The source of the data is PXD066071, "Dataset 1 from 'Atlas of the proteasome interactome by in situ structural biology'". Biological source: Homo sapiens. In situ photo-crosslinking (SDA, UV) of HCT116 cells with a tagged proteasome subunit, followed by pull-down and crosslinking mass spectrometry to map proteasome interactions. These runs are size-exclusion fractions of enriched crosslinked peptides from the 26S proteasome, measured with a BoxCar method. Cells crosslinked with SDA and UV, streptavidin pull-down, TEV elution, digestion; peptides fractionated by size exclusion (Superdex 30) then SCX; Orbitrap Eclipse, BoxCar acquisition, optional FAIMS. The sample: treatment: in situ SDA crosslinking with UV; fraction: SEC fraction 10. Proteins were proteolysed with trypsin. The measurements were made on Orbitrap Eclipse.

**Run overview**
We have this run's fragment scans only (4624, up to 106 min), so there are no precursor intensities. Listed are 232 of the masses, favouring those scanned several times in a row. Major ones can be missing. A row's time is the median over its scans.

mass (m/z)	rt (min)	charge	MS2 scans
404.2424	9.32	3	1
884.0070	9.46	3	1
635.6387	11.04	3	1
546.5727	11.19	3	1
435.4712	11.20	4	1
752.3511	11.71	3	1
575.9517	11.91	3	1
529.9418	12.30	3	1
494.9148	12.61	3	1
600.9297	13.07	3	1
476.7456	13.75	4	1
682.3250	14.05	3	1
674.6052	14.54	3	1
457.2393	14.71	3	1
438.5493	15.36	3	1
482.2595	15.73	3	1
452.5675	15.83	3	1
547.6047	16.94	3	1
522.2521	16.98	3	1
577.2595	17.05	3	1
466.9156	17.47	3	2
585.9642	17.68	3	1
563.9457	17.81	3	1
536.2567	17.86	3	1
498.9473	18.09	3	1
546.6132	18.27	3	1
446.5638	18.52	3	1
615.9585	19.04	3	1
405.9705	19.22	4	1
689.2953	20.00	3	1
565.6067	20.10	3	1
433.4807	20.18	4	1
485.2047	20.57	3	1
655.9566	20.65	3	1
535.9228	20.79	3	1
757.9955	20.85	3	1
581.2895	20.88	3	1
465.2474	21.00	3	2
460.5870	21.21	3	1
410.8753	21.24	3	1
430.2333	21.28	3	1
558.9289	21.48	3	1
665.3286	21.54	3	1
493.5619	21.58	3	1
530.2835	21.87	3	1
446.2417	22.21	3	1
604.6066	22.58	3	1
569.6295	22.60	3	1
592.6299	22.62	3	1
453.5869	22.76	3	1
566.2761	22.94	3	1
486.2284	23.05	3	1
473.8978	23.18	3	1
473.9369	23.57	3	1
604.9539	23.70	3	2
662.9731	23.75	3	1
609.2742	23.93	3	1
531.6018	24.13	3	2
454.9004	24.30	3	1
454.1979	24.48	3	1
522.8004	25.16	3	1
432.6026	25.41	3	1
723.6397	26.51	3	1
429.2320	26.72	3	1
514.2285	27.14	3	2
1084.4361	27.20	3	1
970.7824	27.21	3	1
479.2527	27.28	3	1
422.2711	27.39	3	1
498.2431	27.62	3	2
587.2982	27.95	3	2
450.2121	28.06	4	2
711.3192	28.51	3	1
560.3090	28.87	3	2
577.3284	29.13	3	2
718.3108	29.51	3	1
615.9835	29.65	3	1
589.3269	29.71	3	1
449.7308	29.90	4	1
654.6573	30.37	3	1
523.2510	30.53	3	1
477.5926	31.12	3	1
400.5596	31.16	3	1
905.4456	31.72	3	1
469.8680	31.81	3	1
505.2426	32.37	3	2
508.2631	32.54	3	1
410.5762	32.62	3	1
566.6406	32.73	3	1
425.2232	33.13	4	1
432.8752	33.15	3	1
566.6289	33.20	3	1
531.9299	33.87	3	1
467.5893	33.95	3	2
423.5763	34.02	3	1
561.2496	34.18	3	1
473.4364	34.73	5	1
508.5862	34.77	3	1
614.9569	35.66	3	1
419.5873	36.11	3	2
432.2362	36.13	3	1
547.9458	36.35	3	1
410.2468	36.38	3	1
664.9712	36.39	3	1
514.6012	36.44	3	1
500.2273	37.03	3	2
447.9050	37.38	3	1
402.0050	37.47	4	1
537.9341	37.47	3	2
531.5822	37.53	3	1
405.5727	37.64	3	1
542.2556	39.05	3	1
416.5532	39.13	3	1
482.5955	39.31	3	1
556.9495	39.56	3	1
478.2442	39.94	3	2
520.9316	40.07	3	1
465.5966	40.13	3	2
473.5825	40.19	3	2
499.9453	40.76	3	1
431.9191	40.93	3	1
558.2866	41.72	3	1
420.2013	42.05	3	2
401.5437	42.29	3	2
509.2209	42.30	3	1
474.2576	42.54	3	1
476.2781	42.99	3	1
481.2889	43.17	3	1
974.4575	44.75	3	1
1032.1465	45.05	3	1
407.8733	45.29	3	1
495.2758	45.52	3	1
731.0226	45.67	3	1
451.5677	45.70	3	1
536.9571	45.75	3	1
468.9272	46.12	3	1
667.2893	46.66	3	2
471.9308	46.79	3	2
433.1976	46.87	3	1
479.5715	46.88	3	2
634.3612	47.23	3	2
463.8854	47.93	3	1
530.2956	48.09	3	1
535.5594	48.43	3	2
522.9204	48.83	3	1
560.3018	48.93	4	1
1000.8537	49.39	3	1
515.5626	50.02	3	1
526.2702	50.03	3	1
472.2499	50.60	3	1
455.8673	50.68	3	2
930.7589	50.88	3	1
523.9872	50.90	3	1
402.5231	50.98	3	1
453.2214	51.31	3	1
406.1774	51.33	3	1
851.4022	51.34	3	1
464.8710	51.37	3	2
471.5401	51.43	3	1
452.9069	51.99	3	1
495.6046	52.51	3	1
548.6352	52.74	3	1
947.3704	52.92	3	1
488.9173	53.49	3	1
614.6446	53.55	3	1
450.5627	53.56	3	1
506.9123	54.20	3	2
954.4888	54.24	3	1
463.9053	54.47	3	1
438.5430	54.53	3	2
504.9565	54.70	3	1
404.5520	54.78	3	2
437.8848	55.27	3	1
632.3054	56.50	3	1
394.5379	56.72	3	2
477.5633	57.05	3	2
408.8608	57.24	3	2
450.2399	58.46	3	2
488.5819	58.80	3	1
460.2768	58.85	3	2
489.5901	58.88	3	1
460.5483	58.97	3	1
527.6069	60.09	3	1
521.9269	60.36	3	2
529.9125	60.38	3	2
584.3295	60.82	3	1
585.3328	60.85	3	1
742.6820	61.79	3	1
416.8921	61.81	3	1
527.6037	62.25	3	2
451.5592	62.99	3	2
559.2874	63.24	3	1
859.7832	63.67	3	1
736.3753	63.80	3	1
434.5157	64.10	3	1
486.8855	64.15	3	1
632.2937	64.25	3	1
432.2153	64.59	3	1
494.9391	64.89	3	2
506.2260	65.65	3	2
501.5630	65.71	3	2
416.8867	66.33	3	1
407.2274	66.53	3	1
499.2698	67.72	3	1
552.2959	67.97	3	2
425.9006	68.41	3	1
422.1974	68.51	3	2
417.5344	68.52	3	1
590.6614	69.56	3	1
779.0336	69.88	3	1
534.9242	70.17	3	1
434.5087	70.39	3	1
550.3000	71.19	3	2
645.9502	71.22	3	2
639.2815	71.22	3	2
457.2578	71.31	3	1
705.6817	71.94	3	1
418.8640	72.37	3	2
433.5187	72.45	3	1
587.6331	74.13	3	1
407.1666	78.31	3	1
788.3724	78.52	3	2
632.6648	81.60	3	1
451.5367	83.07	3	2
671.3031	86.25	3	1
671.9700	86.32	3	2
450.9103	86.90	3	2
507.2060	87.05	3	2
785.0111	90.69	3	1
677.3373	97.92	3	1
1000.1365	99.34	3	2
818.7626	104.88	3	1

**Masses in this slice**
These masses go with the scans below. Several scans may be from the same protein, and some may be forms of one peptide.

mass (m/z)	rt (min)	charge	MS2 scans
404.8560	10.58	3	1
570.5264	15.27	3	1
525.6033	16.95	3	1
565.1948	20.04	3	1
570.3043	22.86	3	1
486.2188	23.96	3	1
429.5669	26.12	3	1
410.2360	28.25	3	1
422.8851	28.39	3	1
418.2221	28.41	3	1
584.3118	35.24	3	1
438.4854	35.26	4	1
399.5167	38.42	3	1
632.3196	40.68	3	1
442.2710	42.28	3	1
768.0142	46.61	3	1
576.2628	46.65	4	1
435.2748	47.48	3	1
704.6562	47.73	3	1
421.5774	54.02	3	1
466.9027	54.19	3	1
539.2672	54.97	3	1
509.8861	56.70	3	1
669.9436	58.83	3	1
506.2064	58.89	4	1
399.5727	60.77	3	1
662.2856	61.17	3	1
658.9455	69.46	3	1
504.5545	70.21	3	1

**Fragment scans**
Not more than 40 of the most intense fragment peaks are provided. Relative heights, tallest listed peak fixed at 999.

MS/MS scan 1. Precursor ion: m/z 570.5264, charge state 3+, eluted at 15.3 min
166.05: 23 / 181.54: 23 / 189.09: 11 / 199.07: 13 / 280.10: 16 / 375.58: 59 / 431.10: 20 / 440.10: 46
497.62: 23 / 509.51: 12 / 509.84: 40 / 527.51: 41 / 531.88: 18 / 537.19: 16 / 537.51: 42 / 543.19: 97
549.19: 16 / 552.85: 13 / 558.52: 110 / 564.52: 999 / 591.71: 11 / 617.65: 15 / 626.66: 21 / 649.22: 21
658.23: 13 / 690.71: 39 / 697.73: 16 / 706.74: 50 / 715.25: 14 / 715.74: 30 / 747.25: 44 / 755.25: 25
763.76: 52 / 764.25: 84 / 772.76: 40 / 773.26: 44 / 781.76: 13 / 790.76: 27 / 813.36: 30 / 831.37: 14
Possible peptides: {"ESLKEEDESDDDNM(ox), carrying a calcium ion in place of two protons (+37.947 Da) at an undetermined site": "fairly high"}
From: Proteasome subunit alpha type-3 (PSMA3, P25788)
Fragment ions: 166.05 -> y1, 189.09 -> a2, 199.07 -> b2-H2O, 280.10 -> y2, 527.51 -> y13^3+, 549.19 -> p-CH4SO^3+, 564.52 -> p-H2O^3+, 649.22 -> b11-H2O^2+, 658.23 -> b11^2+, 690.71 -> y11^2+, 706.74 -> b12-H2O^2+, 715.25 -> y12-CH4SO^2+, 715.74 -> b12^2+, 747.25 -> y12^2+, 763.76 -> b13-H2O^2+, 764.25 -> b13-NH3^2+, 772.76 -> b13^2+, 773.26 -> b13^2+ iso1, 781.76 -> y13-H2O^2+, 790.76 -> y13^2+, 813.36 -> b7-H2O, 831.37 -> b7

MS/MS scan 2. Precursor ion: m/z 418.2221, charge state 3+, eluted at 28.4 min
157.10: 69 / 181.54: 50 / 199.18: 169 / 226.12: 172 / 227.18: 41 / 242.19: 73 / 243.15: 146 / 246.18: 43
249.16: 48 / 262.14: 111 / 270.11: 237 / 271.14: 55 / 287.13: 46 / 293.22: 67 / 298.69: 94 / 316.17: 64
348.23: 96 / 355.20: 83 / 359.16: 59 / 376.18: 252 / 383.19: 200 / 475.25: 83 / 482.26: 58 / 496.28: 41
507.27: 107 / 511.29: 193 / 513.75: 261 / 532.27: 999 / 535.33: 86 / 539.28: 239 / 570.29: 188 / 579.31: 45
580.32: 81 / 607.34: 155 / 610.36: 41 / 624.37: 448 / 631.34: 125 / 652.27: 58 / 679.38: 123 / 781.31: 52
Possible peptides: {"IIYIVHDEVK plus an aluminium ion in place of three protons (+23.958 Da), site not determined": "very low"}
From: Proteasome subunit alpha type-3 (PSMA3, P25788), if the peptide is right
Fragment ions: 199.18 -> a2, 227.18 -> b2, 246.18 -> y2, 513.75 -> y8^2+, 570.29 -> y9^2+

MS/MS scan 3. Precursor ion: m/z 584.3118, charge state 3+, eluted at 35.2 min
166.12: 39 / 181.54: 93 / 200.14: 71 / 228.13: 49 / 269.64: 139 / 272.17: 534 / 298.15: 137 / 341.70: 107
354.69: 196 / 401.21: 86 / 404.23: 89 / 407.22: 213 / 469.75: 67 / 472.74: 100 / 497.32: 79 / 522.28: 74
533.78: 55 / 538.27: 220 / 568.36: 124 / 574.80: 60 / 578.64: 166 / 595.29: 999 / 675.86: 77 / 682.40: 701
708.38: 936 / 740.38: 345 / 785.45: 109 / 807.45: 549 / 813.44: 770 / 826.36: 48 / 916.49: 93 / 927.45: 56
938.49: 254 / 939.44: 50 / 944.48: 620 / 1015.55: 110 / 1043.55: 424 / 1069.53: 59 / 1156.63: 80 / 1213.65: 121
Possible peptides: {"RLINANMMVLGHEPR": "high"}
From: 26S proteasome non-ATPase regulatory subunit 14 (PSMD14, O00487)
Fragment ions: 200.14 -> internal-IN-CO, 228.13 -> internal-IN, 269.64 -> y4^2+, 272.17 -> y2, 298.15 -> y5^2+, 341.70 -> b6^2+, 354.69 -> y6^2+, 401.21 -> y3, 404.23 -> y7^2+, 407.22 -> b7^2+, 469.75 -> y8^2+, 472.74 -> b8^2+, 497.32 -> b4, 522.28 -> b9^2+, 538.27 -> y4, 568.36 -> b5, 578.64 -> p-NH3^3+, 595.29 -> y5, 675.86 -> b12^2+, 682.40 -> b6, 708.38 -> y6, 740.38 -> b13^2+, 785.45 -> a7, 807.45 -> y7, 813.44 -> b7, 916.49 -> a8, 927.45 -> b8-NH3, 938.49 -> y8, 944.48 -> b8, 1015.55 -> a9, 1043.55 -> b9, 1069.53 -> y9, 1156.63 -> b10, 1213.65 -> b11

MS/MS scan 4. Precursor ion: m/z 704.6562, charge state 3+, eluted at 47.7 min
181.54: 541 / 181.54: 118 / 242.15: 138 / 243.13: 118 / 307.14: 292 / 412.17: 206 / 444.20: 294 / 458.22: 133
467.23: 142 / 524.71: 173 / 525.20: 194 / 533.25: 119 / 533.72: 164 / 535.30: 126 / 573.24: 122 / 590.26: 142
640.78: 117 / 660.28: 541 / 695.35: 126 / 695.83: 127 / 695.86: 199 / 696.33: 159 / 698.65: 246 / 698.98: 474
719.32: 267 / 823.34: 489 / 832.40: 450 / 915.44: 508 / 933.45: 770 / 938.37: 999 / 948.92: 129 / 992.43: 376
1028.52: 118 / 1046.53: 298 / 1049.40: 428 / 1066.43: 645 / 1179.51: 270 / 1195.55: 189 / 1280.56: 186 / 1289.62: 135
Possible peptides: {"KSWMEGLTLQDYSEHC(cam)K": "high"}
From: 26S proteasome non-ATPase regulatory subunit 14 (PSMD14, O00487)
Fragment ions: 242.15 -> internal-LQ, 307.14 -> y2, 412.17 -> y6^2+, 444.20 -> y3, 458.22 -> b8-H2O^2+, 467.23 -> b8^2+, 524.71 -> y8-H2O^2+, 525.20 -> y8-NH3^2+, 533.25 -> b4, 533.72 -> y8^2+, 573.24 -> y4, 590.26 -> y9^2+, 640.78 -> y10^2+, 660.28 -> y5, 698.65 -> p-H2O^3+, 698.98 -> p-NH3^3+, 719.32 -> b6, 823.34 -> y6, 832.40 -> b7, 915.44 -> b8-H2O, 933.45 -> b8, 938.37 -> y7, 948.92 -> y15^2+, 992.43 -> y16^2+, 1028.52 -> b9-H2O, 1046.53 -> b9, 1049.40 -> y8-NH3, 1066.43 -> y8, 1179.51 -> y9, 1280.56 -> y10, 1289.62 -> b11

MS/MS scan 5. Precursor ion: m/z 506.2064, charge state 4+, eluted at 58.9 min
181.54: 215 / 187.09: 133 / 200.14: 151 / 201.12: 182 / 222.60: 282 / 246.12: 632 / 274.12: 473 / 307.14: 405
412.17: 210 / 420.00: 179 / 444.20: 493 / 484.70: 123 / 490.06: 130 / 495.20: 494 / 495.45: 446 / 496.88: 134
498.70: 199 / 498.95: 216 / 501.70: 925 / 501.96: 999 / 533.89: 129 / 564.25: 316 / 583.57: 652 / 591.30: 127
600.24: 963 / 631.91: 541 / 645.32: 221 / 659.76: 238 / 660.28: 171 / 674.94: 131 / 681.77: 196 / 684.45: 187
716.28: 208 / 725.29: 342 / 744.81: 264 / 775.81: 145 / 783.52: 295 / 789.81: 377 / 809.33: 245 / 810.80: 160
Against scan 4, the neutral mass is about 90.15 Da lighter. Recurring here: that scan's y2, y3, y5 and y6^2+.
Possible peptides: {"SWMEGLTLQDYSEHC(cam)K with a calcium ion in place of two protons (+37.947 Da); the site is not settled": "fairly high"}
From: 26S proteasome non-ATPase regulatory subunit 14 (PSMD14, O00487)
Fragment ions: 222.60 -> y3^2+, 246.12 -> a2, 274.12 -> b2, 307.14 -> y2, 412.17 -> y6^2+, 444.20 -> y3, 496.88 -> y12^3+, 501.70 -> p-H2O^4+, 501.96 -> p-NH3^4+, 583.57 -> y14^3+, 659.76 -> y10^2+, 660.28 -> y5, 744.81 -> y12^2+, 809.33 -> y13^2+

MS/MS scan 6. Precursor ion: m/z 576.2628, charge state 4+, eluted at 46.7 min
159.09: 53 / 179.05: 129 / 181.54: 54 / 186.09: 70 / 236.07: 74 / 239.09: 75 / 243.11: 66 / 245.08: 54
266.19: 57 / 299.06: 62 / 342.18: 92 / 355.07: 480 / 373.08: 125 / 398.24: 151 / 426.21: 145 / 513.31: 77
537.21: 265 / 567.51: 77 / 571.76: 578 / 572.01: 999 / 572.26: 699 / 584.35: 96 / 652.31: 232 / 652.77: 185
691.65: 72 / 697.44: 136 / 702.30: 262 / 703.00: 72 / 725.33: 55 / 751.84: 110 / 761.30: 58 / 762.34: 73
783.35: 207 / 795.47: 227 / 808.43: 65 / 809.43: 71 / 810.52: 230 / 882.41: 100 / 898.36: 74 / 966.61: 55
Possible peptides: {"QTGRPEMVVGWYHSHPGFGC(cam)": "high"}
From: 26S proteasome non-ATPase regulatory subunit 14 (PSMD14, O00487)
Fragment ions: 159.09 -> Imm-W, 179.05 -> y1, 236.07 -> y2, 426.21 -> b4-NH3, 537.21 -> y5, 571.76 -> p-H2O^4+, 572.01 -> p-NH3^4+, 572.26 -> p-NH3^4+ iso1, 652.31 -> b6-NH3, 652.77 -> y11^2+, 691.65 -> y18^3+, 702.30 -> y12^2+, 725.33 -> y19^3+, 751.84 -> y13^2+, 761.30 -> y7, 783.35 -> b7-NH3, 882.41 -> b8-NH3, 898.36 -> y8

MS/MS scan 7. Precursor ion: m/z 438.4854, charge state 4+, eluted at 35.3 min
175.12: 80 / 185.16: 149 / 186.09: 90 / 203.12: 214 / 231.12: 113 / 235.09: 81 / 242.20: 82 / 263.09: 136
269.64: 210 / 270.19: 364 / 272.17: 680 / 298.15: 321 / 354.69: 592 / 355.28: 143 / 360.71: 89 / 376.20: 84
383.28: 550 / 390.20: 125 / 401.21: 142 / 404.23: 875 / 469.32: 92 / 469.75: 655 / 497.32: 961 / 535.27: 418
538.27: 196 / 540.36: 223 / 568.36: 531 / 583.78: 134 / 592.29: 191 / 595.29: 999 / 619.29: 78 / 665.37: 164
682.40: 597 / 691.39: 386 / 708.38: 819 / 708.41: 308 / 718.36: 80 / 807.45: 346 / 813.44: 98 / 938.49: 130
Same neutral mass as scan 3, in a different charge state and at about the same time. The peaks in common include scan 3's y5, y5^2+, y6, y6^2+, y7, y7^2+, y8 and y8^2+.
Possible peptides: {"RLINANMMVLGHEPR": "high"}
From: 26S proteasome non-ATPase regulatory subunit 14 (PSMD14, O00487)
Fragment ions: 175.12 -> y1, 186.09 -> internal-NA, 203.12 -> internal-MV-CO, 231.12 -> internal-MV, 235.09 -> internal-MM-CO, 242.20 -> a2, 263.09 -> internal-MM, 269.64 -> y4^2+, 270.19 -> b2, 272.17 -> y2, 298.15 -> y5^2+, 354.69 -> y6^2+, 355.28 -> a3, 383.28 -> b3, 401.21 -> y3, 404.23 -> y7^2+, 469.32 -> a4, 469.75 -> y8^2+, 497.32 -> b4, 535.27 -> y9^2+, 538.27 -> y4, 540.36 -> a5, 568.36 -> b5, 583.78 -> y10-NH3^2+, 592.29 -> y10^2+, 595.29 -> y5, 619.29 -> y11-NH3^2+, 665.37 -> b6-NH3, 682.40 -> b6, 708.38 -> y6, 807.45 -> y7, 813.44 -> b7, 938.49 -> y8

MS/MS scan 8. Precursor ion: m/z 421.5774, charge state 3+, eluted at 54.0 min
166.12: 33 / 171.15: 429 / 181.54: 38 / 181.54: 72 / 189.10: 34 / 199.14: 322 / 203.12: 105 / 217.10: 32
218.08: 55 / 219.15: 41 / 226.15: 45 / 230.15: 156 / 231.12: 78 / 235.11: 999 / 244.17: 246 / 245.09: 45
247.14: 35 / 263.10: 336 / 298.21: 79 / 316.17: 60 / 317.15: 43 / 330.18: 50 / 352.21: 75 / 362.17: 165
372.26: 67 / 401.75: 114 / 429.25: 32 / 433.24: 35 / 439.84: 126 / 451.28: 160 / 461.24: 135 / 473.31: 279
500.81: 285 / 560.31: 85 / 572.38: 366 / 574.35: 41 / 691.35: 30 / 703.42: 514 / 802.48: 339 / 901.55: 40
Possible peptides: {"N(deam)FVVVMVTKPK": "high"}
From: UV excision repair protein RAD23 homolog B (RAD23B, P54727)
Fragment ions: 171.15 -> internal-VV-CO, 199.14 -> internal-VV, 203.12 -> internal-VM-CO, 219.15 -> internal-FV-CO, 226.15 -> y2-H2O, 230.15 -> internal-TK, 231.12 -> internal-VM, 235.11 -> a2, 244.17 -> y2, 245.09 -> b2-H2O, 247.14 -> internal-FV, 263.10 -> b2, 298.21 -> internal-VVV, 330.18 -> internal-VVM, 352.21 -> y6^2+, 362.17 -> b3, 372.26 -> y3, 401.75 -> y7^2+, 429.25 -> internal-VVVM, 433.24 -> a4, 451.28 -> y8^2+, 461.24 -> b4, 473.31 -> y4, 500.81 -> y9^2+, 560.31 -> b5, 572.38 -> y5, 574.35 -> y10^2+, 691.35 -> b6, 703.42 -> y6, 802.48 -> y7, 901.55 -> y8

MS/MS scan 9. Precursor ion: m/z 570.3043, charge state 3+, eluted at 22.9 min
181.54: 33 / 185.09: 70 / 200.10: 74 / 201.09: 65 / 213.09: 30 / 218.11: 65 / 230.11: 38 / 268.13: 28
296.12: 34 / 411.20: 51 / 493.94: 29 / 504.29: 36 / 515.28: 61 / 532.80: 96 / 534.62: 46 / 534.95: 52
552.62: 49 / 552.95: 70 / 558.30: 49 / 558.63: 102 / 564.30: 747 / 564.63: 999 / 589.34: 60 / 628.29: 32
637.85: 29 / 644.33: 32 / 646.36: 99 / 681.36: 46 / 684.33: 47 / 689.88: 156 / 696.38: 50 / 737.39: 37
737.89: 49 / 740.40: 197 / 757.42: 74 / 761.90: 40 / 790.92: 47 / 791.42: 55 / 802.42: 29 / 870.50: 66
Possible peptides: {"QTTSNLGHLNKPSIQA": "high"}
From: 26S proteasome non-ATPase regulatory subunit 14 (PSMD14, O00487)
Fragment ions: 185.09 -> internal-PS, 200.10 -> y2-H2O, 201.09 -> y2-NH3, 213.09 -> b2-NH3, 218.11 -> y2, 230.11 -> b2, 411.20 -> b8-H2O^2+, 493.94 -> y14^3+, 504.29 -> y9^2+, 515.28 -> y5, 532.80 -> y10^2+, 564.30 -> p-H2O^3+, 564.63 -> p-H2O^3+ iso1, 589.34 -> y11^2+, 628.29 -> b6-NH3, 637.85 -> y12-NH3^2+, 646.36 -> y12^2+, 681.36 -> y13-NH3^2+, 684.33 -> b7-H2O, 689.88 -> y13^2+, 737.39 -> b14-H2O^2+, 737.89 -> b14-NH3^2+, 740.40 -> y14^2+, 757.42 -> y7, 790.92 -> y15^2+, 791.42 -> y15^2+ iso1, 870.50 -> y8

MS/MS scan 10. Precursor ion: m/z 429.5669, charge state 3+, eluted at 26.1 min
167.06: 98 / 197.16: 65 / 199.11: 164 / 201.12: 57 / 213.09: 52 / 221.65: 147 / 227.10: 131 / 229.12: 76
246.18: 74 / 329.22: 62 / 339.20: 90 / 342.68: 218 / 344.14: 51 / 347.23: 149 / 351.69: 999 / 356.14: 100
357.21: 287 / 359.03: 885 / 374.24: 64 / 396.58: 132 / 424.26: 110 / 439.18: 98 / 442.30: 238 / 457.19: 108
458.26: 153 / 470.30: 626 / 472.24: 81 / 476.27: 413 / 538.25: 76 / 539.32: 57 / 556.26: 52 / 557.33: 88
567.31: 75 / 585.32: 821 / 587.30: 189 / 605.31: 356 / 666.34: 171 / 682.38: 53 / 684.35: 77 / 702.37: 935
Possible peptides: {"KIDIDPEETVK": "high"}
From: UV excision repair protein RAD23 homolog B (RAD23B, P54727)
Fragment ions: 199.11 -> internal-PE-CO, 201.12 -> internal-TV, 213.09 -> internal-DP, 227.10 -> internal-PE, 229.12 -> internal-ID, 246.18 -> y2, 329.22 -> a3, 339.20 -> b3-H2O, 342.68 -> y6-H2O^2+, 344.14 -> internal-DID, 347.23 -> y3, 351.69 -> y6^2+, 356.14 -> internal-PEE, 357.21 -> b3, 442.30 -> a4, 457.19 -> internal-PEET, 458.26 -> y4-H2O, 470.30 -> b4, 476.27 -> y4, 556.26 -> internal-PEETV, 557.33 -> a5, 567.31 -> b5-H2O, 585.32 -> b5, 587.30 -> y5-H2O, 605.31 -> y5, 682.38 -> b6, 684.35 -> y6-H2O, 702.37 -> y6

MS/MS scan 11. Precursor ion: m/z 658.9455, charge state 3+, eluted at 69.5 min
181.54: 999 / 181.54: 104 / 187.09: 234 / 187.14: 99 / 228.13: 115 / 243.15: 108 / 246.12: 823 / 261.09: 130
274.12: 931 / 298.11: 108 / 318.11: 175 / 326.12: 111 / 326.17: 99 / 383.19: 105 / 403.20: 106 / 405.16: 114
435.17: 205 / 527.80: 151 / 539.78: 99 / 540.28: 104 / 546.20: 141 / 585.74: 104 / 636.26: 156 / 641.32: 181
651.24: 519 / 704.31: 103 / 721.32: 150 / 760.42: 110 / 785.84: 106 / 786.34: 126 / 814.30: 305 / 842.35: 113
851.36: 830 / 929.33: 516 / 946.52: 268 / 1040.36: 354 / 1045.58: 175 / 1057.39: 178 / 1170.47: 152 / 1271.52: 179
Relative to scan 5, the neutral mass is about 46.98 Da lighter. Recurring here: scan 5's b2. Shifted by that mass, divided by the ion's charge: that scan's y10^2+ to 636.26, y12^2+ to 721.32, y13^2+ to 785.84.
Possible peptides: {"SWMEGLTLQDYSEHC(triox)K": "fairly high"}
From: 26S proteasome non-ATPase regulatory subunit 14 (PSMD14, O00487)
Fragment ions: 246.12 -> a2, 261.09 -> internal-ME, 274.12 -> b2, 298.11 -> y2, 318.11 -> internal-MEG, 326.12 -> y5^2+, 405.16 -> b3, 435.17 -> y3, 546.20 -> y4-H2O, 585.74 -> y9^2+, 636.26 -> y10^2+, 651.24 -> y5, 704.31 -> b6, 721.32 -> y12^2+, 785.84 -> y13^2+, 786.34 -> y13^2+ iso1, 814.30 -> y6, 842.35 -> y14-H2O^2+, 851.36 -> y14^2+, 929.33 -> y7, 1040.36 -> y8-NH3, 1057.39 -> y8, 1170.47 -> y9, 1271.52 -> y10

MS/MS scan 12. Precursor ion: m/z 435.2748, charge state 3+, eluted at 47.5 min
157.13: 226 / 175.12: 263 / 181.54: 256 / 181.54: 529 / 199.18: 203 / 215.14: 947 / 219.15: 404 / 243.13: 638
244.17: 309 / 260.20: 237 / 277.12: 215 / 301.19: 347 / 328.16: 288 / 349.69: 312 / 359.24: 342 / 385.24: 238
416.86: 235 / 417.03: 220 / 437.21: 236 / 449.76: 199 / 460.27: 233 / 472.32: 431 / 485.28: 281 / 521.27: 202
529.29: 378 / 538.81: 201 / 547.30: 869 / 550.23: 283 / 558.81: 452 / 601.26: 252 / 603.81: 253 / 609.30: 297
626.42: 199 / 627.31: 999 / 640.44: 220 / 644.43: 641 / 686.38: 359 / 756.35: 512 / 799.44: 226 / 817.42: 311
Possible peptides: {"RFVGSLGTIIIK": "fairly high"}
From: Myotubularin-related protein 9 (MTMR9, Q96QG7)
Fragment ions: 260.20 -> y2, 460.27 -> b4, 529.29 -> b5-H2O, 547.30 -> b5, 626.42 -> y6-H2O, 644.43 -> y6

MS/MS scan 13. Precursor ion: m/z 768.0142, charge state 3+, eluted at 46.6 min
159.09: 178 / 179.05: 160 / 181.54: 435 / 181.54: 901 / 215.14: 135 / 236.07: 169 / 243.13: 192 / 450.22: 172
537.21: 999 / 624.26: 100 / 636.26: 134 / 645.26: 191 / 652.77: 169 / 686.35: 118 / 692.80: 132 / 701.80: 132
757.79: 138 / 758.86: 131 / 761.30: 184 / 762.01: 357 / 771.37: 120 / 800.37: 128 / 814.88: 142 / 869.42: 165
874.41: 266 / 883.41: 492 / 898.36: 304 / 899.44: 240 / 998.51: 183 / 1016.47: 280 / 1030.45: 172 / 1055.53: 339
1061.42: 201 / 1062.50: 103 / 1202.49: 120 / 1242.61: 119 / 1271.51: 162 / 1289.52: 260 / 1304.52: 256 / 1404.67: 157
The same neutral mass as scan 6, at another charge and at about the same time. The peaks in common include scan 6's y1, y2, y5, y7, y8 and y11^2+.
Possible peptides: {"QTGRPEMVVGWYHSHPGFGC(cam)": "high"}
From: 26S proteasome non-ATPase regulatory subunit 14 (PSMD14, O00487)
Fragment ions: 159.09 -> Imm-W, 179.05 -> y1, 236.07 -> y2, 450.22 -> b8^2+, 537.21 -> y5, 624.26 -> y10^2+, 652.77 -> y11^2+, 761.30 -> y7, 762.01 -> p-H2O^3+, 771.37 -> b13^2+, 800.37 -> b7, 814.88 -> b14^2+, 874.41 -> b15-H2O^2+, 883.41 -> b15^2+, 898.36 -> y8, 899.44 -> b8, 998.51 -> b9, 1055.53 -> b10, 1061.42 -> y9, 1062.50 -> b19^2+, 1304.52 -> y11, 1404.67 -> b12

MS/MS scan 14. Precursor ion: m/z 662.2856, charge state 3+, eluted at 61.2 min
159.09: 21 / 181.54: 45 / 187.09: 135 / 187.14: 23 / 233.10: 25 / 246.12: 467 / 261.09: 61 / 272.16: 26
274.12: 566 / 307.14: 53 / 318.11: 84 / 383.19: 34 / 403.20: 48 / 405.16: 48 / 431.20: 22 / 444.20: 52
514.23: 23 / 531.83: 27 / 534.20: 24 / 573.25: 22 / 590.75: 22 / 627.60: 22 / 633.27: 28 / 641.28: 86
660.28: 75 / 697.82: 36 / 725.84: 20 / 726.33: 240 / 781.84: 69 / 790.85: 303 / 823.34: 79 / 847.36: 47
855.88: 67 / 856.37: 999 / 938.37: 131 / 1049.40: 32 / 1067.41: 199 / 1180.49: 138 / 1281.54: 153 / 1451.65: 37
Relative to scan 11, the neutral mass is about 10.02 Da heavier. The peaks in common include scan 11's b2 and b3. Shifted by that mass, divided by the ion's charge: that scan's y8 to 1067.41, y9 to 1180.49, y9^2+ to 590.75, y10 to 1281.54, y10^2+ to 641.28.
Possible peptides: {"SWMEGLTLQ(deam)DYSEHC(cam)K": "high"}
From: 26S proteasome non-ATPase regulatory subunit 14 (PSMD14, O00487)
Fragment ions: 159.09 -> Imm-W, 233.10 -> internal-ME-CO, 246.12 -> a2, 261.09 -> internal-ME, 272.16 -> internal-GLT, 274.12 -> b2, 307.14 -> y2, 318.11 -> internal-MEG, 405.16 -> b3, 431.20 -> internal-MEGL, 444.20 -> y3, 534.20 -> b4, 573.25 -> y4, 590.75 -> y9^2+, 633.27 -> y15^3+, 641.28 -> y10^2+, 660.28 -> y5, 697.82 -> y11^2+, 726.33 -> y12^2+, 781.84 -> y13-H2O^2+, 790.85 -> y13^2+, 823.34 -> y6, 847.36 -> y14-H2O^2+, 856.37 -> y14^2+, 938.37 -> y7, 1049.40 -> y8-H2O, 1067.41 -> y8, 1180.49 -> y9, 1281.54 -> y10, 1451.65 -> y12

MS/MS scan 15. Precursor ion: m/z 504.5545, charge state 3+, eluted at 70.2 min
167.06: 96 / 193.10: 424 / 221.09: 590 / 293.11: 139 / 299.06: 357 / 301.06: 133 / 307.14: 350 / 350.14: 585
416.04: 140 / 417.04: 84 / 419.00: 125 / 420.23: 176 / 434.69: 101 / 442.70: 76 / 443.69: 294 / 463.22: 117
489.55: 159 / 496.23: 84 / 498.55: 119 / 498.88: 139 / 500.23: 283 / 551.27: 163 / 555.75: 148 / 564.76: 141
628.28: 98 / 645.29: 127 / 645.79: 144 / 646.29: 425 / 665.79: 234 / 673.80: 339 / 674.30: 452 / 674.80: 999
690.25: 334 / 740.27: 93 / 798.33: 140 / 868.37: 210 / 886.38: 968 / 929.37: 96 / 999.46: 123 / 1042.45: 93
Possible peptides: {"YGYEIPVDMLC(cam)K plus an aluminium ion in place of three protons (+23.958 Da), site not determined": "fairly high"}
From: Proteasome subunit alpha type-6 (PSMA6, P60900)
Fragment ions: 193.10 -> a2, 221.09 -> b2, 293.11 -> internal-YE, 307.14 -> y2, 350.14 -> internal-GYE, 420.23 -> y3, 434.69 -> y7-H2O^2+, 443.69 -> y7^2+, 463.22 -> internal-GYEI, 498.55 -> p-H2O^3+, 498.88 -> p-NH3^3+, 500.23 -> y8^2+, 551.27 -> y4, 555.75 -> y9-H2O^2+, 564.76 -> y9^2+, 646.29 -> y10^2+, 665.79 -> y11-H2O^2+, 674.80 -> y11^2+, 690.25 -> y5, 740.27 -> internal-PVD(al)MLC(cam), 868.37 -> y7-H2O, 886.38 -> y7, 999.46 -> y8

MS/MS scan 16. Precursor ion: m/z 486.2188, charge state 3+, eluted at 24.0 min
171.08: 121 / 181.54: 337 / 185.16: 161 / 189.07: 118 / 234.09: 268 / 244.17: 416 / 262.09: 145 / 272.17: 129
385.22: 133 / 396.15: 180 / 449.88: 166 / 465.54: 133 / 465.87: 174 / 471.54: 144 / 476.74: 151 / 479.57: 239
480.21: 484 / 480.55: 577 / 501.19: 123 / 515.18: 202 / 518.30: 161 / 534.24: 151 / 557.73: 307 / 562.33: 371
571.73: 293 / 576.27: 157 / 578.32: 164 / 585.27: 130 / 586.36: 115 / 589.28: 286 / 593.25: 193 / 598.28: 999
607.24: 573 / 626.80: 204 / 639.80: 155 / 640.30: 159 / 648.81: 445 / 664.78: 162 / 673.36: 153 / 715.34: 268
Possible peptides: {"C(cam)TGGEVGATSALAPK + a calcium ion in place of two protons (+37.947 Da) (site open)": "very low"}
From: Large ribosomal subunit protein uL11 (RPL12, P30050), if the peptide is right
Fragment ions: 234.09 -> a2, 244.17 -> y2, 262.09 -> b2, 480.21 -> p-H2O^3+, 480.55 -> p-NH3^3+, 586.36 -> y6, 589.28 -> y13-H2O^2+, 598.28 -> y13^2+, 639.80 -> y14-H2O^2+, 640.30 -> y14-H2O^2+ iso1, 648.81 -> y14^2+

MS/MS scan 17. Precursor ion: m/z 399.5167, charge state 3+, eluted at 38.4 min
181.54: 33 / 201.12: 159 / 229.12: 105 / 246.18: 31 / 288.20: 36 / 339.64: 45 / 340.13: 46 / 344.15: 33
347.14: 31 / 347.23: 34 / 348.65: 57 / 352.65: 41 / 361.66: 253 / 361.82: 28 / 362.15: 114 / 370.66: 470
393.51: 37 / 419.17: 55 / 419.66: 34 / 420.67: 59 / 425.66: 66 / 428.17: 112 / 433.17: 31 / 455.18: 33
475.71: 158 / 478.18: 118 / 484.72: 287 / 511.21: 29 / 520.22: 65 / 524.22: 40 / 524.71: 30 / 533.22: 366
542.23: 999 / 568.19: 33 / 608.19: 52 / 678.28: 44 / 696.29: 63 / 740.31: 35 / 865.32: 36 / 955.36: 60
Possible peptides: {"IDIDPEETVK + a calcium ion in place of two protons (+37.947 Da) (site open)": "fairly high"}
From: UV excision repair protein RAD23 homolog B (RAD23B, P54727)
Fragment ions: 201.12 -> a2, 229.12 -> b2, 246.18 -> y2, 344.15 -> internal-DID, 347.23 -> y3, 361.66 -> y6-H2O^2+, 361.82 -> y9^3+, 362.15 -> y6-NH3^2+, 370.66 -> y6^2+, 393.51 -> p-H2O^3+, 419.17 -> y7-H2O^2+, 419.66 -> y7-NH3^2+, 428.17 -> y7^2+, 475.71 -> y8-H2O^2+, 484.72 -> y8^2+, 533.22 -> y9-H2O^2+, 542.23 -> y9^2+, 740.31 -> y6

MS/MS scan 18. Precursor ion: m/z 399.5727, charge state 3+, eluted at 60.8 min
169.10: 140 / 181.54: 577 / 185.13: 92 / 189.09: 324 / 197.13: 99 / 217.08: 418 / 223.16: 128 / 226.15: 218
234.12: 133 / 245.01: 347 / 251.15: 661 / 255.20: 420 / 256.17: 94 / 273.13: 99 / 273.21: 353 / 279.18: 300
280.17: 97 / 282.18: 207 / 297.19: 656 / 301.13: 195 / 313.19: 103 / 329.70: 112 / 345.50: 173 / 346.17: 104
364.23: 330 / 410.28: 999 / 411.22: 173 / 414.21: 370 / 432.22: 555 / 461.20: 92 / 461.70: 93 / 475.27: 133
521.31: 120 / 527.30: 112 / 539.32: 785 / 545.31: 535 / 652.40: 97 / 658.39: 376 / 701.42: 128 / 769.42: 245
Possible peptides: {"KPALELLHYL": "high"}
From: Small ribosomal subunit protein mS29 (DAP3, P51398)
Fragment ions: 169.10 -> internal-PA, 185.13 -> internal-AL, 197.13 -> b4-NH3^2+, 223.16 -> internal-LH-CO, 226.15 -> b2, 251.15 -> internal-LH, 273.13 -> internal-HY-CO, 279.18 -> b3-H2O, 280.17 -> b3-NH3, 282.18 -> internal-PAL, 297.19 -> b3, 301.13 -> internal-HY, 329.70 -> y5^2+, 364.23 -> internal-LLH, 410.28 -> b4, 411.22 -> internal-PALE, 414.21 -> y3-H2O, 432.22 -> y3, 521.31 -> b5-H2O, 527.30 -> y4-H2O, 539.32 -> b5, 545.31 -> y4, 652.40 -> b6, 658.39 -> y5, 769.42 -> y6-H2O

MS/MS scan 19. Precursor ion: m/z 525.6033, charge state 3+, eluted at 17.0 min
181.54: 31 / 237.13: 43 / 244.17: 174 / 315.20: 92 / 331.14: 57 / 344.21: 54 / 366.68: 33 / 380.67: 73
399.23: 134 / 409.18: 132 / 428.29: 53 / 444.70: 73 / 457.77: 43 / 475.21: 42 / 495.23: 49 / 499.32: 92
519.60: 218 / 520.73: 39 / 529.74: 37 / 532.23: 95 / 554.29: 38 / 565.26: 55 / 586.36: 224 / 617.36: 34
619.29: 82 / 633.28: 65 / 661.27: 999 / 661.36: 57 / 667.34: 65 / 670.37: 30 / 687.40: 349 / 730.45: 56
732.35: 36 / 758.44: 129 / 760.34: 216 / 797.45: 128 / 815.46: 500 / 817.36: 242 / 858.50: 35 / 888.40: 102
Possible peptides: {"RC(cam)TGGEVGATSALAPK": "high"}
From: Large ribosomal subunit protein uL11 (RPL12, P30050)
Fragment ions: 244.17 -> y2, 315.20 -> y3, 331.14 -> b6^2+, 344.21 -> y7^2+, 380.67 -> b7^2+, 399.23 -> y9-H2O^2+, 409.18 -> b8^2+, 428.29 -> y4, 444.70 -> b9^2+, 457.77 -> y10^2+, 475.21 -> b4, 495.23 -> b10^2+, 499.32 -> y5, 519.60 -> p-H2O^3+, 529.74 -> b11-H2O^2+, 532.23 -> b5, 565.26 -> b12-H2O^2+, 586.36 -> y6, 633.28 -> a6, 661.27 -> b6, 687.40 -> y7, 732.35 -> a7, 758.44 -> y8, 760.34 -> b7, 797.45 -> y9-H2O, 815.46 -> y9, 817.36 -> b8, 888.40 -> b9

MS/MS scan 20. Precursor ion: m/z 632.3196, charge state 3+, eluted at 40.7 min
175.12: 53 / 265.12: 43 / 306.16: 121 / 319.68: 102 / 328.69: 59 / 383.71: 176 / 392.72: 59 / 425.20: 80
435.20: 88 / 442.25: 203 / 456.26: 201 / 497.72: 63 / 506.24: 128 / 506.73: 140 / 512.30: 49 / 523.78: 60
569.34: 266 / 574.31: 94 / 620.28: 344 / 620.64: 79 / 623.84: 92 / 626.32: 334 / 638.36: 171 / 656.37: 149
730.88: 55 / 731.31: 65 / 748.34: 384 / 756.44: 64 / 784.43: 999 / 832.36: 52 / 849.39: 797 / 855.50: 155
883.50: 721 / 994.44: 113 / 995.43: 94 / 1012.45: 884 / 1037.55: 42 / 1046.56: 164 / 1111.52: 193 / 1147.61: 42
Possible peptides: {"RIADISQVYTQNAEMR": "high"}
From: Proteasome subunit alpha type-6 (PSMA6, P60900)
Fragment ions: 175.12 -> y1, 265.12 -> internal-YT, 306.16 -> y2, 319.68 -> b6-H2O^2+, 328.69 -> b6^2+, 383.71 -> b7-H2O^2+, 392.72 -> b7^2+, 425.20 -> y7^2+, 435.20 -> y3, 442.25 -> b8^2+, 456.26 -> b4, 497.72 -> y8-H2O^2+, 506.24 -> y4, 506.73 -> y8^2+, 523.78 -> b9^2+, 569.34 -> b5, 574.31 -> b10^2+, 620.28 -> y5, 626.32 -> p-H2O^3+, 638.36 -> b6-H2O, 656.37 -> b6, 730.88 -> b13^2+, 731.31 -> y6-NH3, 748.34 -> y6, 756.44 -> a7, 784.43 -> b7, 832.36 -> y7-NH3, 849.39 -> y7, 855.50 -> a8, 883.50 -> b8, 994.44 -> y8-H2O, 995.43 -> y8-NH3, 1012.45 -> y8, 1046.56 -> b9, 1111.52 -> y9, 1147.61 -> b10

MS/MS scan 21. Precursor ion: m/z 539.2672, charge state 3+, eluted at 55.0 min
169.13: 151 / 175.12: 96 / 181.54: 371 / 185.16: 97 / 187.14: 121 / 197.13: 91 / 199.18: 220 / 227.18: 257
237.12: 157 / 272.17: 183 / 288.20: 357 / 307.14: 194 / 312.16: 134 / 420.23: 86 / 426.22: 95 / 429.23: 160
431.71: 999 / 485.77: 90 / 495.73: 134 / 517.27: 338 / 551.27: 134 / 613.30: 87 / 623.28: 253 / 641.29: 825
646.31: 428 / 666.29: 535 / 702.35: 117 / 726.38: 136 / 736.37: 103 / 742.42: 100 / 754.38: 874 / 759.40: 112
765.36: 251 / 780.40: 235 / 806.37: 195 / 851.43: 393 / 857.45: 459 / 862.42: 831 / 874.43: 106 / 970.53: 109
Relative to scan 15, the neutral mass is about 104.14 Da heavier. Shared peaks include that scan's y2, y3 and y4.
Possible peptides: {"KYGYEIPVDMLC(cam)K": "high"}
From: Proteasome subunit alpha type-6 (PSMA6, P60900)
Fragment ions: 169.13 -> internal-PV-CO, 197.13 -> internal-PV, 307.14 -> y2, 312.16 -> internal-PVD, 420.23 -> y3, 426.22 -> b7^2+, 431.71 -> y7^2+, 551.27 -> y4, 613.30 -> a5, 623.28 -> b5-H2O, 641.29 -> b5, 666.29 -> y5, 726.38 -> a6, 736.37 -> b6-H2O, 754.38 -> b6, 765.36 -> y6, 851.43 -> b7, 862.42 -> y7

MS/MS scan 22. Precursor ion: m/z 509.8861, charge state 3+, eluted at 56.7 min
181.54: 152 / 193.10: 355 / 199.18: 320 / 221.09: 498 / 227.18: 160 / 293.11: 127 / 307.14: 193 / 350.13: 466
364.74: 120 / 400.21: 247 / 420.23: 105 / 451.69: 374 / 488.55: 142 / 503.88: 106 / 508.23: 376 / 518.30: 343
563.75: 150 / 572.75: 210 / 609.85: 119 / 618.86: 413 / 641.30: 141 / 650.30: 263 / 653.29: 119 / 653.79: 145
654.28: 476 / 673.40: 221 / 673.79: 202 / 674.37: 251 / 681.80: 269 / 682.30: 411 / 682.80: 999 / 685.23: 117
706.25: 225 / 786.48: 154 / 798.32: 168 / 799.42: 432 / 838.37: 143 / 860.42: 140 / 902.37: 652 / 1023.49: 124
Compared with scan 15, the neutral mass is about 15.99 Da heavier. Recurring here: that scan's b2, y2 and y3. Shifted by that mass, divided by the ion's charge: that scan's y5 to 706.25, y7 to 902.37, y7^2+ to 451.69, y8^2+ to 508.23, y9^2+ to 572.75.
Possible peptides: {"YGYEIPVDM(ox)LC(cam)K and an aluminium ion in place of three protons (+23.958 Da), position not fixed by the fragments": "fairly high"}
From: Proteasome subunit alpha type-6 (PSMA6, P60900)
Fragment ions: 193.10 -> a2, 221.09 -> b2, 293.11 -> internal-YE, 307.14 -> y2, 350.13 -> internal-GYE, 420.23 -> y3, 451.69 -> y7^2+, 488.55 -> p-CH4SO^3+, 503.88 -> p-H2O^3+, 508.23 -> y8^2+, 563.75 -> y9-H2O^2+, 572.75 -> y9^2+, 654.28 -> y10^2+, 673.79 -> y11-H2O^2+, 682.80 -> y11^2+, 706.25 -> y5, 838.37 -> y7-CH4SO, 902.37 -> y7

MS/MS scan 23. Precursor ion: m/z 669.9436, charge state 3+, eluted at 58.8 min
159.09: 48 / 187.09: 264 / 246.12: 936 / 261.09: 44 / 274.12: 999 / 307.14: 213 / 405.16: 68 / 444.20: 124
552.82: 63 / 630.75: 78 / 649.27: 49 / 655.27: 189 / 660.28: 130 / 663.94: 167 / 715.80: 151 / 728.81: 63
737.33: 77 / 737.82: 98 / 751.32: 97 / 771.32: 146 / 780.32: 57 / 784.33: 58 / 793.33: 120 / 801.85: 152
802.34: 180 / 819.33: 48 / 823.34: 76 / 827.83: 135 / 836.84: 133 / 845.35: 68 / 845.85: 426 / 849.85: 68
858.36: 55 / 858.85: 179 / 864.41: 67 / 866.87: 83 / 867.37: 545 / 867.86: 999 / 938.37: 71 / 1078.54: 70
Possible peptides: {"SWMEGLTLQDYSEHC(cam)K, carrying an aluminium ion in place of three protons (+23.958 Da) at an undetermined site": "low"}
From: 26S proteasome non-ATPase regulatory subunit 14 (PSMD14, O00487), if the peptide is right
Fragment ions: 159.09 -> Imm-W, 246.12 -> a2, 261.09 -> internal-ME, 274.12 -> b2, 307.14 -> y2, 405.16 -> b3, 444.20 -> y3, 660.28 -> y5, 663.94 -> p-H2O^3+, 728.81 -> y12-H2O^2+, 737.82 -> y12^2+, 793.33 -> y13-H2O^2+, 802.34 -> y13^2+, 823.34 -> y6, 858.85 -> y14-H2O^2+, 867.86 -> y14^2+

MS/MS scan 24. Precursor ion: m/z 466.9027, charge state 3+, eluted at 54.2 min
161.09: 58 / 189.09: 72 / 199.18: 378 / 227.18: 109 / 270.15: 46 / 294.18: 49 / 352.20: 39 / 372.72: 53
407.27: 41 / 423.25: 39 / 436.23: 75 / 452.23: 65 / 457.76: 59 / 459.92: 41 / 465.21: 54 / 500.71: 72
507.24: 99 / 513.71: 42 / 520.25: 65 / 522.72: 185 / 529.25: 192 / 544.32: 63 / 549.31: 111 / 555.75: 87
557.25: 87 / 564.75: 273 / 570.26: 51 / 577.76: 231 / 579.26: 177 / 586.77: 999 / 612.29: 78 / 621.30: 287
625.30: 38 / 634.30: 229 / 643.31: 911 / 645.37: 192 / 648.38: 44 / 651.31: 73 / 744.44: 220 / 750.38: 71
Possible peptides: {"LLDSSTVTHLFK plus a calcium ion in place of two protons (+37.947 Da), site not determined": "fairly high"}
From: Proteasome subunit alpha type-6 (PSMA6, P60900)
Fragment ions: 161.09 -> internal-ST-CO, 189.09 -> internal-ST, 199.18 -> a2, 227.18 -> b2, 294.18 -> y2, 352.20 -> internal-THL, 372.72 -> y6^2+, 407.27 -> y3, 423.25 -> y7^2+, 457.76 -> y8-H2O^2+, 544.32 -> y4, 577.76 -> y10-H2O^2+, 586.77 -> y10^2+, 634.30 -> y11-H2O^2+, 643.31 -> y11^2+, 645.37 -> y5, 744.44 -> y6

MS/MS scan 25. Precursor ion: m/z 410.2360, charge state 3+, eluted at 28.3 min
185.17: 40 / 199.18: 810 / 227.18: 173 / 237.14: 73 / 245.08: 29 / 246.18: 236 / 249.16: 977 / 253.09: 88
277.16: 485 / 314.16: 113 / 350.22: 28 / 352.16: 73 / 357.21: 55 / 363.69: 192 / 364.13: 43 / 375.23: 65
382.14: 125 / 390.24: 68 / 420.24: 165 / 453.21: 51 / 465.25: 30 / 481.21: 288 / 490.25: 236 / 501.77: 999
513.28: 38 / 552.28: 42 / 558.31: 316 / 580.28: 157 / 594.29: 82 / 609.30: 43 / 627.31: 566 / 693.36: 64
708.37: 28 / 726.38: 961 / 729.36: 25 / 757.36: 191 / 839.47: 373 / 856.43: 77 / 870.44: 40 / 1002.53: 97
Possible peptides: {"IIYIVHDEVK": "high"}
From: Proteasome subunit alpha type-3 (PSMA3, P25788)
Fragment ions: 199.18 -> a2, 227.18 -> b2, 237.14 -> internal-VH, 245.08 -> internal-DE, 246.18 -> y2, 249.16 -> internal-IY-CO, 253.09 -> internal-HD, 277.16 -> internal-IY, 314.16 -> y5^2+, 350.22 -> internal-IVH, 352.16 -> internal-VHD, 357.21 -> y3-H2O, 363.69 -> y6^2+, 364.13 -> internal-HDE-H2O, 375.23 -> y3, 382.14 -> internal-HDE, 390.24 -> b3, 420.24 -> y7^2+, 465.25 -> internal-IVHD, 481.21 -> internal-VHDE, 490.25 -> y4, 501.77 -> y8^2+, 513.28 -> internal-YIVH, 558.31 -> y9^2+, 609.30 -> y5-H2O, 627.31 -> y5, 708.37 -> y6-H2O, 726.38 -> y6, 839.47 -> y7, 1002.53 -> y8

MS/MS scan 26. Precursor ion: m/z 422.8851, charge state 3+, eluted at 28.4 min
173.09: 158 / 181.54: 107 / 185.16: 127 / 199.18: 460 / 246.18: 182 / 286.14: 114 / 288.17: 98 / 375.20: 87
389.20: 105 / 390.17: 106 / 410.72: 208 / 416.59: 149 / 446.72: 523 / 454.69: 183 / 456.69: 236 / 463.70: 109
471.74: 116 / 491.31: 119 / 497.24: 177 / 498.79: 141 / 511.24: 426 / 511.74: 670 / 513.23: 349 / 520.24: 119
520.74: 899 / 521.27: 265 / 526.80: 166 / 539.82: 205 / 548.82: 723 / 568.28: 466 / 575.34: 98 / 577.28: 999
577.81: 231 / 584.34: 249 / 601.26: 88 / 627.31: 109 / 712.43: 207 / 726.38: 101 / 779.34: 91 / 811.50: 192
Possible peptides: unknown

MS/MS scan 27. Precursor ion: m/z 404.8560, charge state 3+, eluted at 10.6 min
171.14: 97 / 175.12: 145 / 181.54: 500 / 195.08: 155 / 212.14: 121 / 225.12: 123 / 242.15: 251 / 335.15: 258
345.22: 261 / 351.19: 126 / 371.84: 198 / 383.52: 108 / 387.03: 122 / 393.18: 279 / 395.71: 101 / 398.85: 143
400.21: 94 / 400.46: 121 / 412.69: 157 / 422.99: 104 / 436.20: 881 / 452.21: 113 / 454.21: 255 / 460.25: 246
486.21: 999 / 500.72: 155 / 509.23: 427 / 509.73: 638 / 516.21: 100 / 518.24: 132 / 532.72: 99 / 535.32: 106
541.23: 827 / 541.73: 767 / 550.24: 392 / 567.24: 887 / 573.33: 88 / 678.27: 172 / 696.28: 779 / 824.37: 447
Possible peptides: {"LQM(ox)KEMTC(cam)R": "high"}
From: Proteasome subunit alpha type-3 (PSMA3, P25788)
Fragment ions: 175.12 -> y1, 225.12 -> b2-NH3, 242.15 -> b2, 335.15 -> y2, 383.52 -> p-CH4SO^3+, 398.85 -> p-H2O^3+, 412.69 -> y6^2+, 436.20 -> y3, 454.21 -> y7-CH4SO^2+, 486.21 -> y7^2+, 518.24 -> y8-CH4SO^2+, 541.23 -> y8-H2O^2+, 541.73 -> y8-NH3^2+, 550.24 -> y8^2+, 567.24 -> y4, 678.27 -> y5-H2O, 696.28 -> y5, 824.37 -> y6

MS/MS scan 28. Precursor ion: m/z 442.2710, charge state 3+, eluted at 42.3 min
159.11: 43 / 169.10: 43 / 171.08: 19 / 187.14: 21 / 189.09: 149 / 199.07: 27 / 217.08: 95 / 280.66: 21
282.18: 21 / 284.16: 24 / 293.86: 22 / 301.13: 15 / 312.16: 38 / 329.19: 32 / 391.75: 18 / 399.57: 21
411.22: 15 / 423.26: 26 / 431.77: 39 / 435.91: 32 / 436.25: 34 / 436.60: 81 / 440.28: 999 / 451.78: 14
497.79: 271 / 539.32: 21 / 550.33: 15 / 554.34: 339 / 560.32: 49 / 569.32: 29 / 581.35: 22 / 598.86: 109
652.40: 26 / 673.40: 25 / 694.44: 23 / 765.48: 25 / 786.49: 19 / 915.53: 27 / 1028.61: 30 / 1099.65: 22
Compared with scan 18, the neutral mass is about 128.09 Da heavier. The peaks in common include that scan's b5 and b6. Shifted by that mass: that scan's y3 to 560.32 (y4 here), y4 to 673.40 (y5 here), y5 to 786.49 (y6 here).
Possible peptides: {"KPALELLHYLK": "high"}
From: Small ribosomal subunit protein mS29 (DAP3, P51398)
Fragment ions: 280.66 -> y4^2+, 399.57 -> y10^3+, 423.26 -> y3, 436.60 -> p-NH3^3+, 451.78 -> b8^2+, 539.32 -> b5, 550.33 -> y9^2+, 560.32 -> y4, 598.86 -> y10^2+, 652.40 -> b6, 673.40 -> y5, 786.49 -> y6, 915.53 -> y7, 1028.61 -> y8, 1099.65 -> y9

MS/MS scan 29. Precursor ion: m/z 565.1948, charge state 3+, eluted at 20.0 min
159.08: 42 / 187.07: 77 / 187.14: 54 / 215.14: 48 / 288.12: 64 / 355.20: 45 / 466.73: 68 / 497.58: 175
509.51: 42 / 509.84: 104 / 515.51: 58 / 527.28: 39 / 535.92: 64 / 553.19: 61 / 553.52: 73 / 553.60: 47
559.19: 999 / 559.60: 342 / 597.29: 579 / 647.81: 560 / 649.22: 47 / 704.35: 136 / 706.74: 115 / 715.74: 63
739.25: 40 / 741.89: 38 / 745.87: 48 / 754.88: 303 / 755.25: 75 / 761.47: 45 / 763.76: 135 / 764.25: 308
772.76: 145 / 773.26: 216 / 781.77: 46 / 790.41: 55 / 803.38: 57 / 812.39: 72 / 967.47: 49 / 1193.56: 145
Possible peptides: {"ESLKEEDESDDDNM and a calcium ion in place of two protons (+37.947 Da), position not fixed by the fragments": "low"}
From: Proteasome subunit alpha type-3 (PSMA3, P25788), if the peptide is right
Fragment ions: 559.19 -> p-H2O^3+, 649.22 -> b11-H2O^2+, 706.74 -> b12-H2O^2+, 715.74 -> b12^2+, 739.25 -> y12^2+, 763.76 -> b13-H2O^2+, 764.25 -> b13-NH3^2+, 772.76 -> b13^2+, 773.26 -> b13^2+ iso1

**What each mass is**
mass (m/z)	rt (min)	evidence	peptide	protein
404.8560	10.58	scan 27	LQM(ox)KEMTC(cam)R	PSMA3
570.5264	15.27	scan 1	ESLKEEDESDDDNM(ox) with a calcium ion in place of two protons (+37.947 Da) (unlocalised)	PSMA3
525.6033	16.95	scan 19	RC(cam)TGGEVGATSALAPK	RPL12
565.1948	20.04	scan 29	ESLKEEDESDDDNM and a calcium ion in place of two protons (+37.947 Da), position not fixed by the fragments (only a guess)	PSMA3, if the peptide is right
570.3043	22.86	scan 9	QTTSNLGHLNKPSIQA	PSMD14
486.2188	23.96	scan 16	C(cam)TGGEVGATSALAPK, carrying a calcium ion in place of two protons (+37.947 Da) at an undetermined site (only a guess)	RPL12, if the peptide is right
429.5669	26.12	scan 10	KIDIDPEETVK	RAD23B
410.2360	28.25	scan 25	IIYIVHDEVK	PSMA3
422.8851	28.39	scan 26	unassigned	-
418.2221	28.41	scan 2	IIYIVHDEVK with an aluminium ion in place of three protons (+23.958 Da) (unlocalised) (only a guess)	PSMA3, if the peptide is right
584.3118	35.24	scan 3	RLINANMMVLGHEPR	PSMD14
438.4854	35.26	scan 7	RLINANMMVLGHEPR	PSMD14
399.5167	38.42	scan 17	IDIDPEETVK, carrying a calcium ion in place of two protons (+37.947 Da) at an undetermined site	RAD23B
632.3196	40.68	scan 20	RIADISQVYTQNAEMR	PSMA6
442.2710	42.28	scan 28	KPALELLHYLK	DAP3
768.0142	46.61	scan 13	QTGRPEMVVGWYHSHPGFGC(cam)	PSMD14
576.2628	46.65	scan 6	QTGRPEMVVGWYHSHPGFGC(cam)	PSMD14
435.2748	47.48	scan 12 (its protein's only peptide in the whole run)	RFVGSLGTIIIK	MTMR9 (rests on one peptide)
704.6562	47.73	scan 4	KSWMEGLTLQDYSEHC(cam)K	PSMD14
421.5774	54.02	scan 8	N(deam)FVVVMVTKPK	RAD23B
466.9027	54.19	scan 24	LLDSSTVTHLFK, carrying a calcium ion in place of two protons (+37.947 Da) at an undetermined site	PSMA6
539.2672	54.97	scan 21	KYGYEIPVDMLC(cam)K	PSMA6
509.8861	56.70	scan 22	YGYEIPVDM(ox)LC(cam)K with an aluminium ion in place of three protons (+23.958 Da); the site is not settled	PSMA6
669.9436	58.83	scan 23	SWMEGLTLQDYSEHC(cam)K + an aluminium ion in place of three protons (+23.958 Da) (site open) (only a guess)	PSMD14, if the peptide is right
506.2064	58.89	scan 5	SWMEGLTLQDYSEHC(cam)K, carrying a calcium ion in place of two protons (+37.947 Da) at an undetermined site	PSMD14
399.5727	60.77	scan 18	KPALELLHYL	DAP3
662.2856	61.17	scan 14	SWMEGLTLQ(deam)DYSEHC(cam)K	PSMD14
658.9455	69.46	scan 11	SWMEGLTLQDYSEHC(triox)K	PSMD14
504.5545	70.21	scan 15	YGYEIPVDMLC(cam)K with an aluminium ion in place of three protons (+23.958 Da); the site is not settled	PSMA6

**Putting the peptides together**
- Scans 1, 25 and 27: 3 peptides of Proteasome subunit alpha type-3 (PSMA3, P25788). These scans cover residues 180-188, 197-206 and 242-255 of its 255 residues. Scans 2 and 29 may belong here too.
- Scans 3, 4, 5, 6, 7, 9, 11, 13 and 14: 5 peptides of 26S proteasome non-ATPase regulatory subunit 14 (PSMD14, O00487). These scans cover residues 101-120, 161-191 and 223-239 of its 310 residues. Scan 23 may belong here too.
- Scans 8, 10 and 17: 3 peptides of UV excision repair protein RAD23 homolog B (RAD23B, P54727). These scans cover residues 14-24 and 68-78 of its 409 residues.
- Scans 15, 20, 21, 22 and 24: 4 peptides of Proteasome subunit alpha type-6 (PSMA6, P60900). These scans cover residues 60-71 and 104-132 of its 246 residues.
- Scans 18 and 28: 2 peptides of Small ribosomal subunit protein mS29 (DAP3, P51398). These scans cover residues 103-113 of its 398 residues.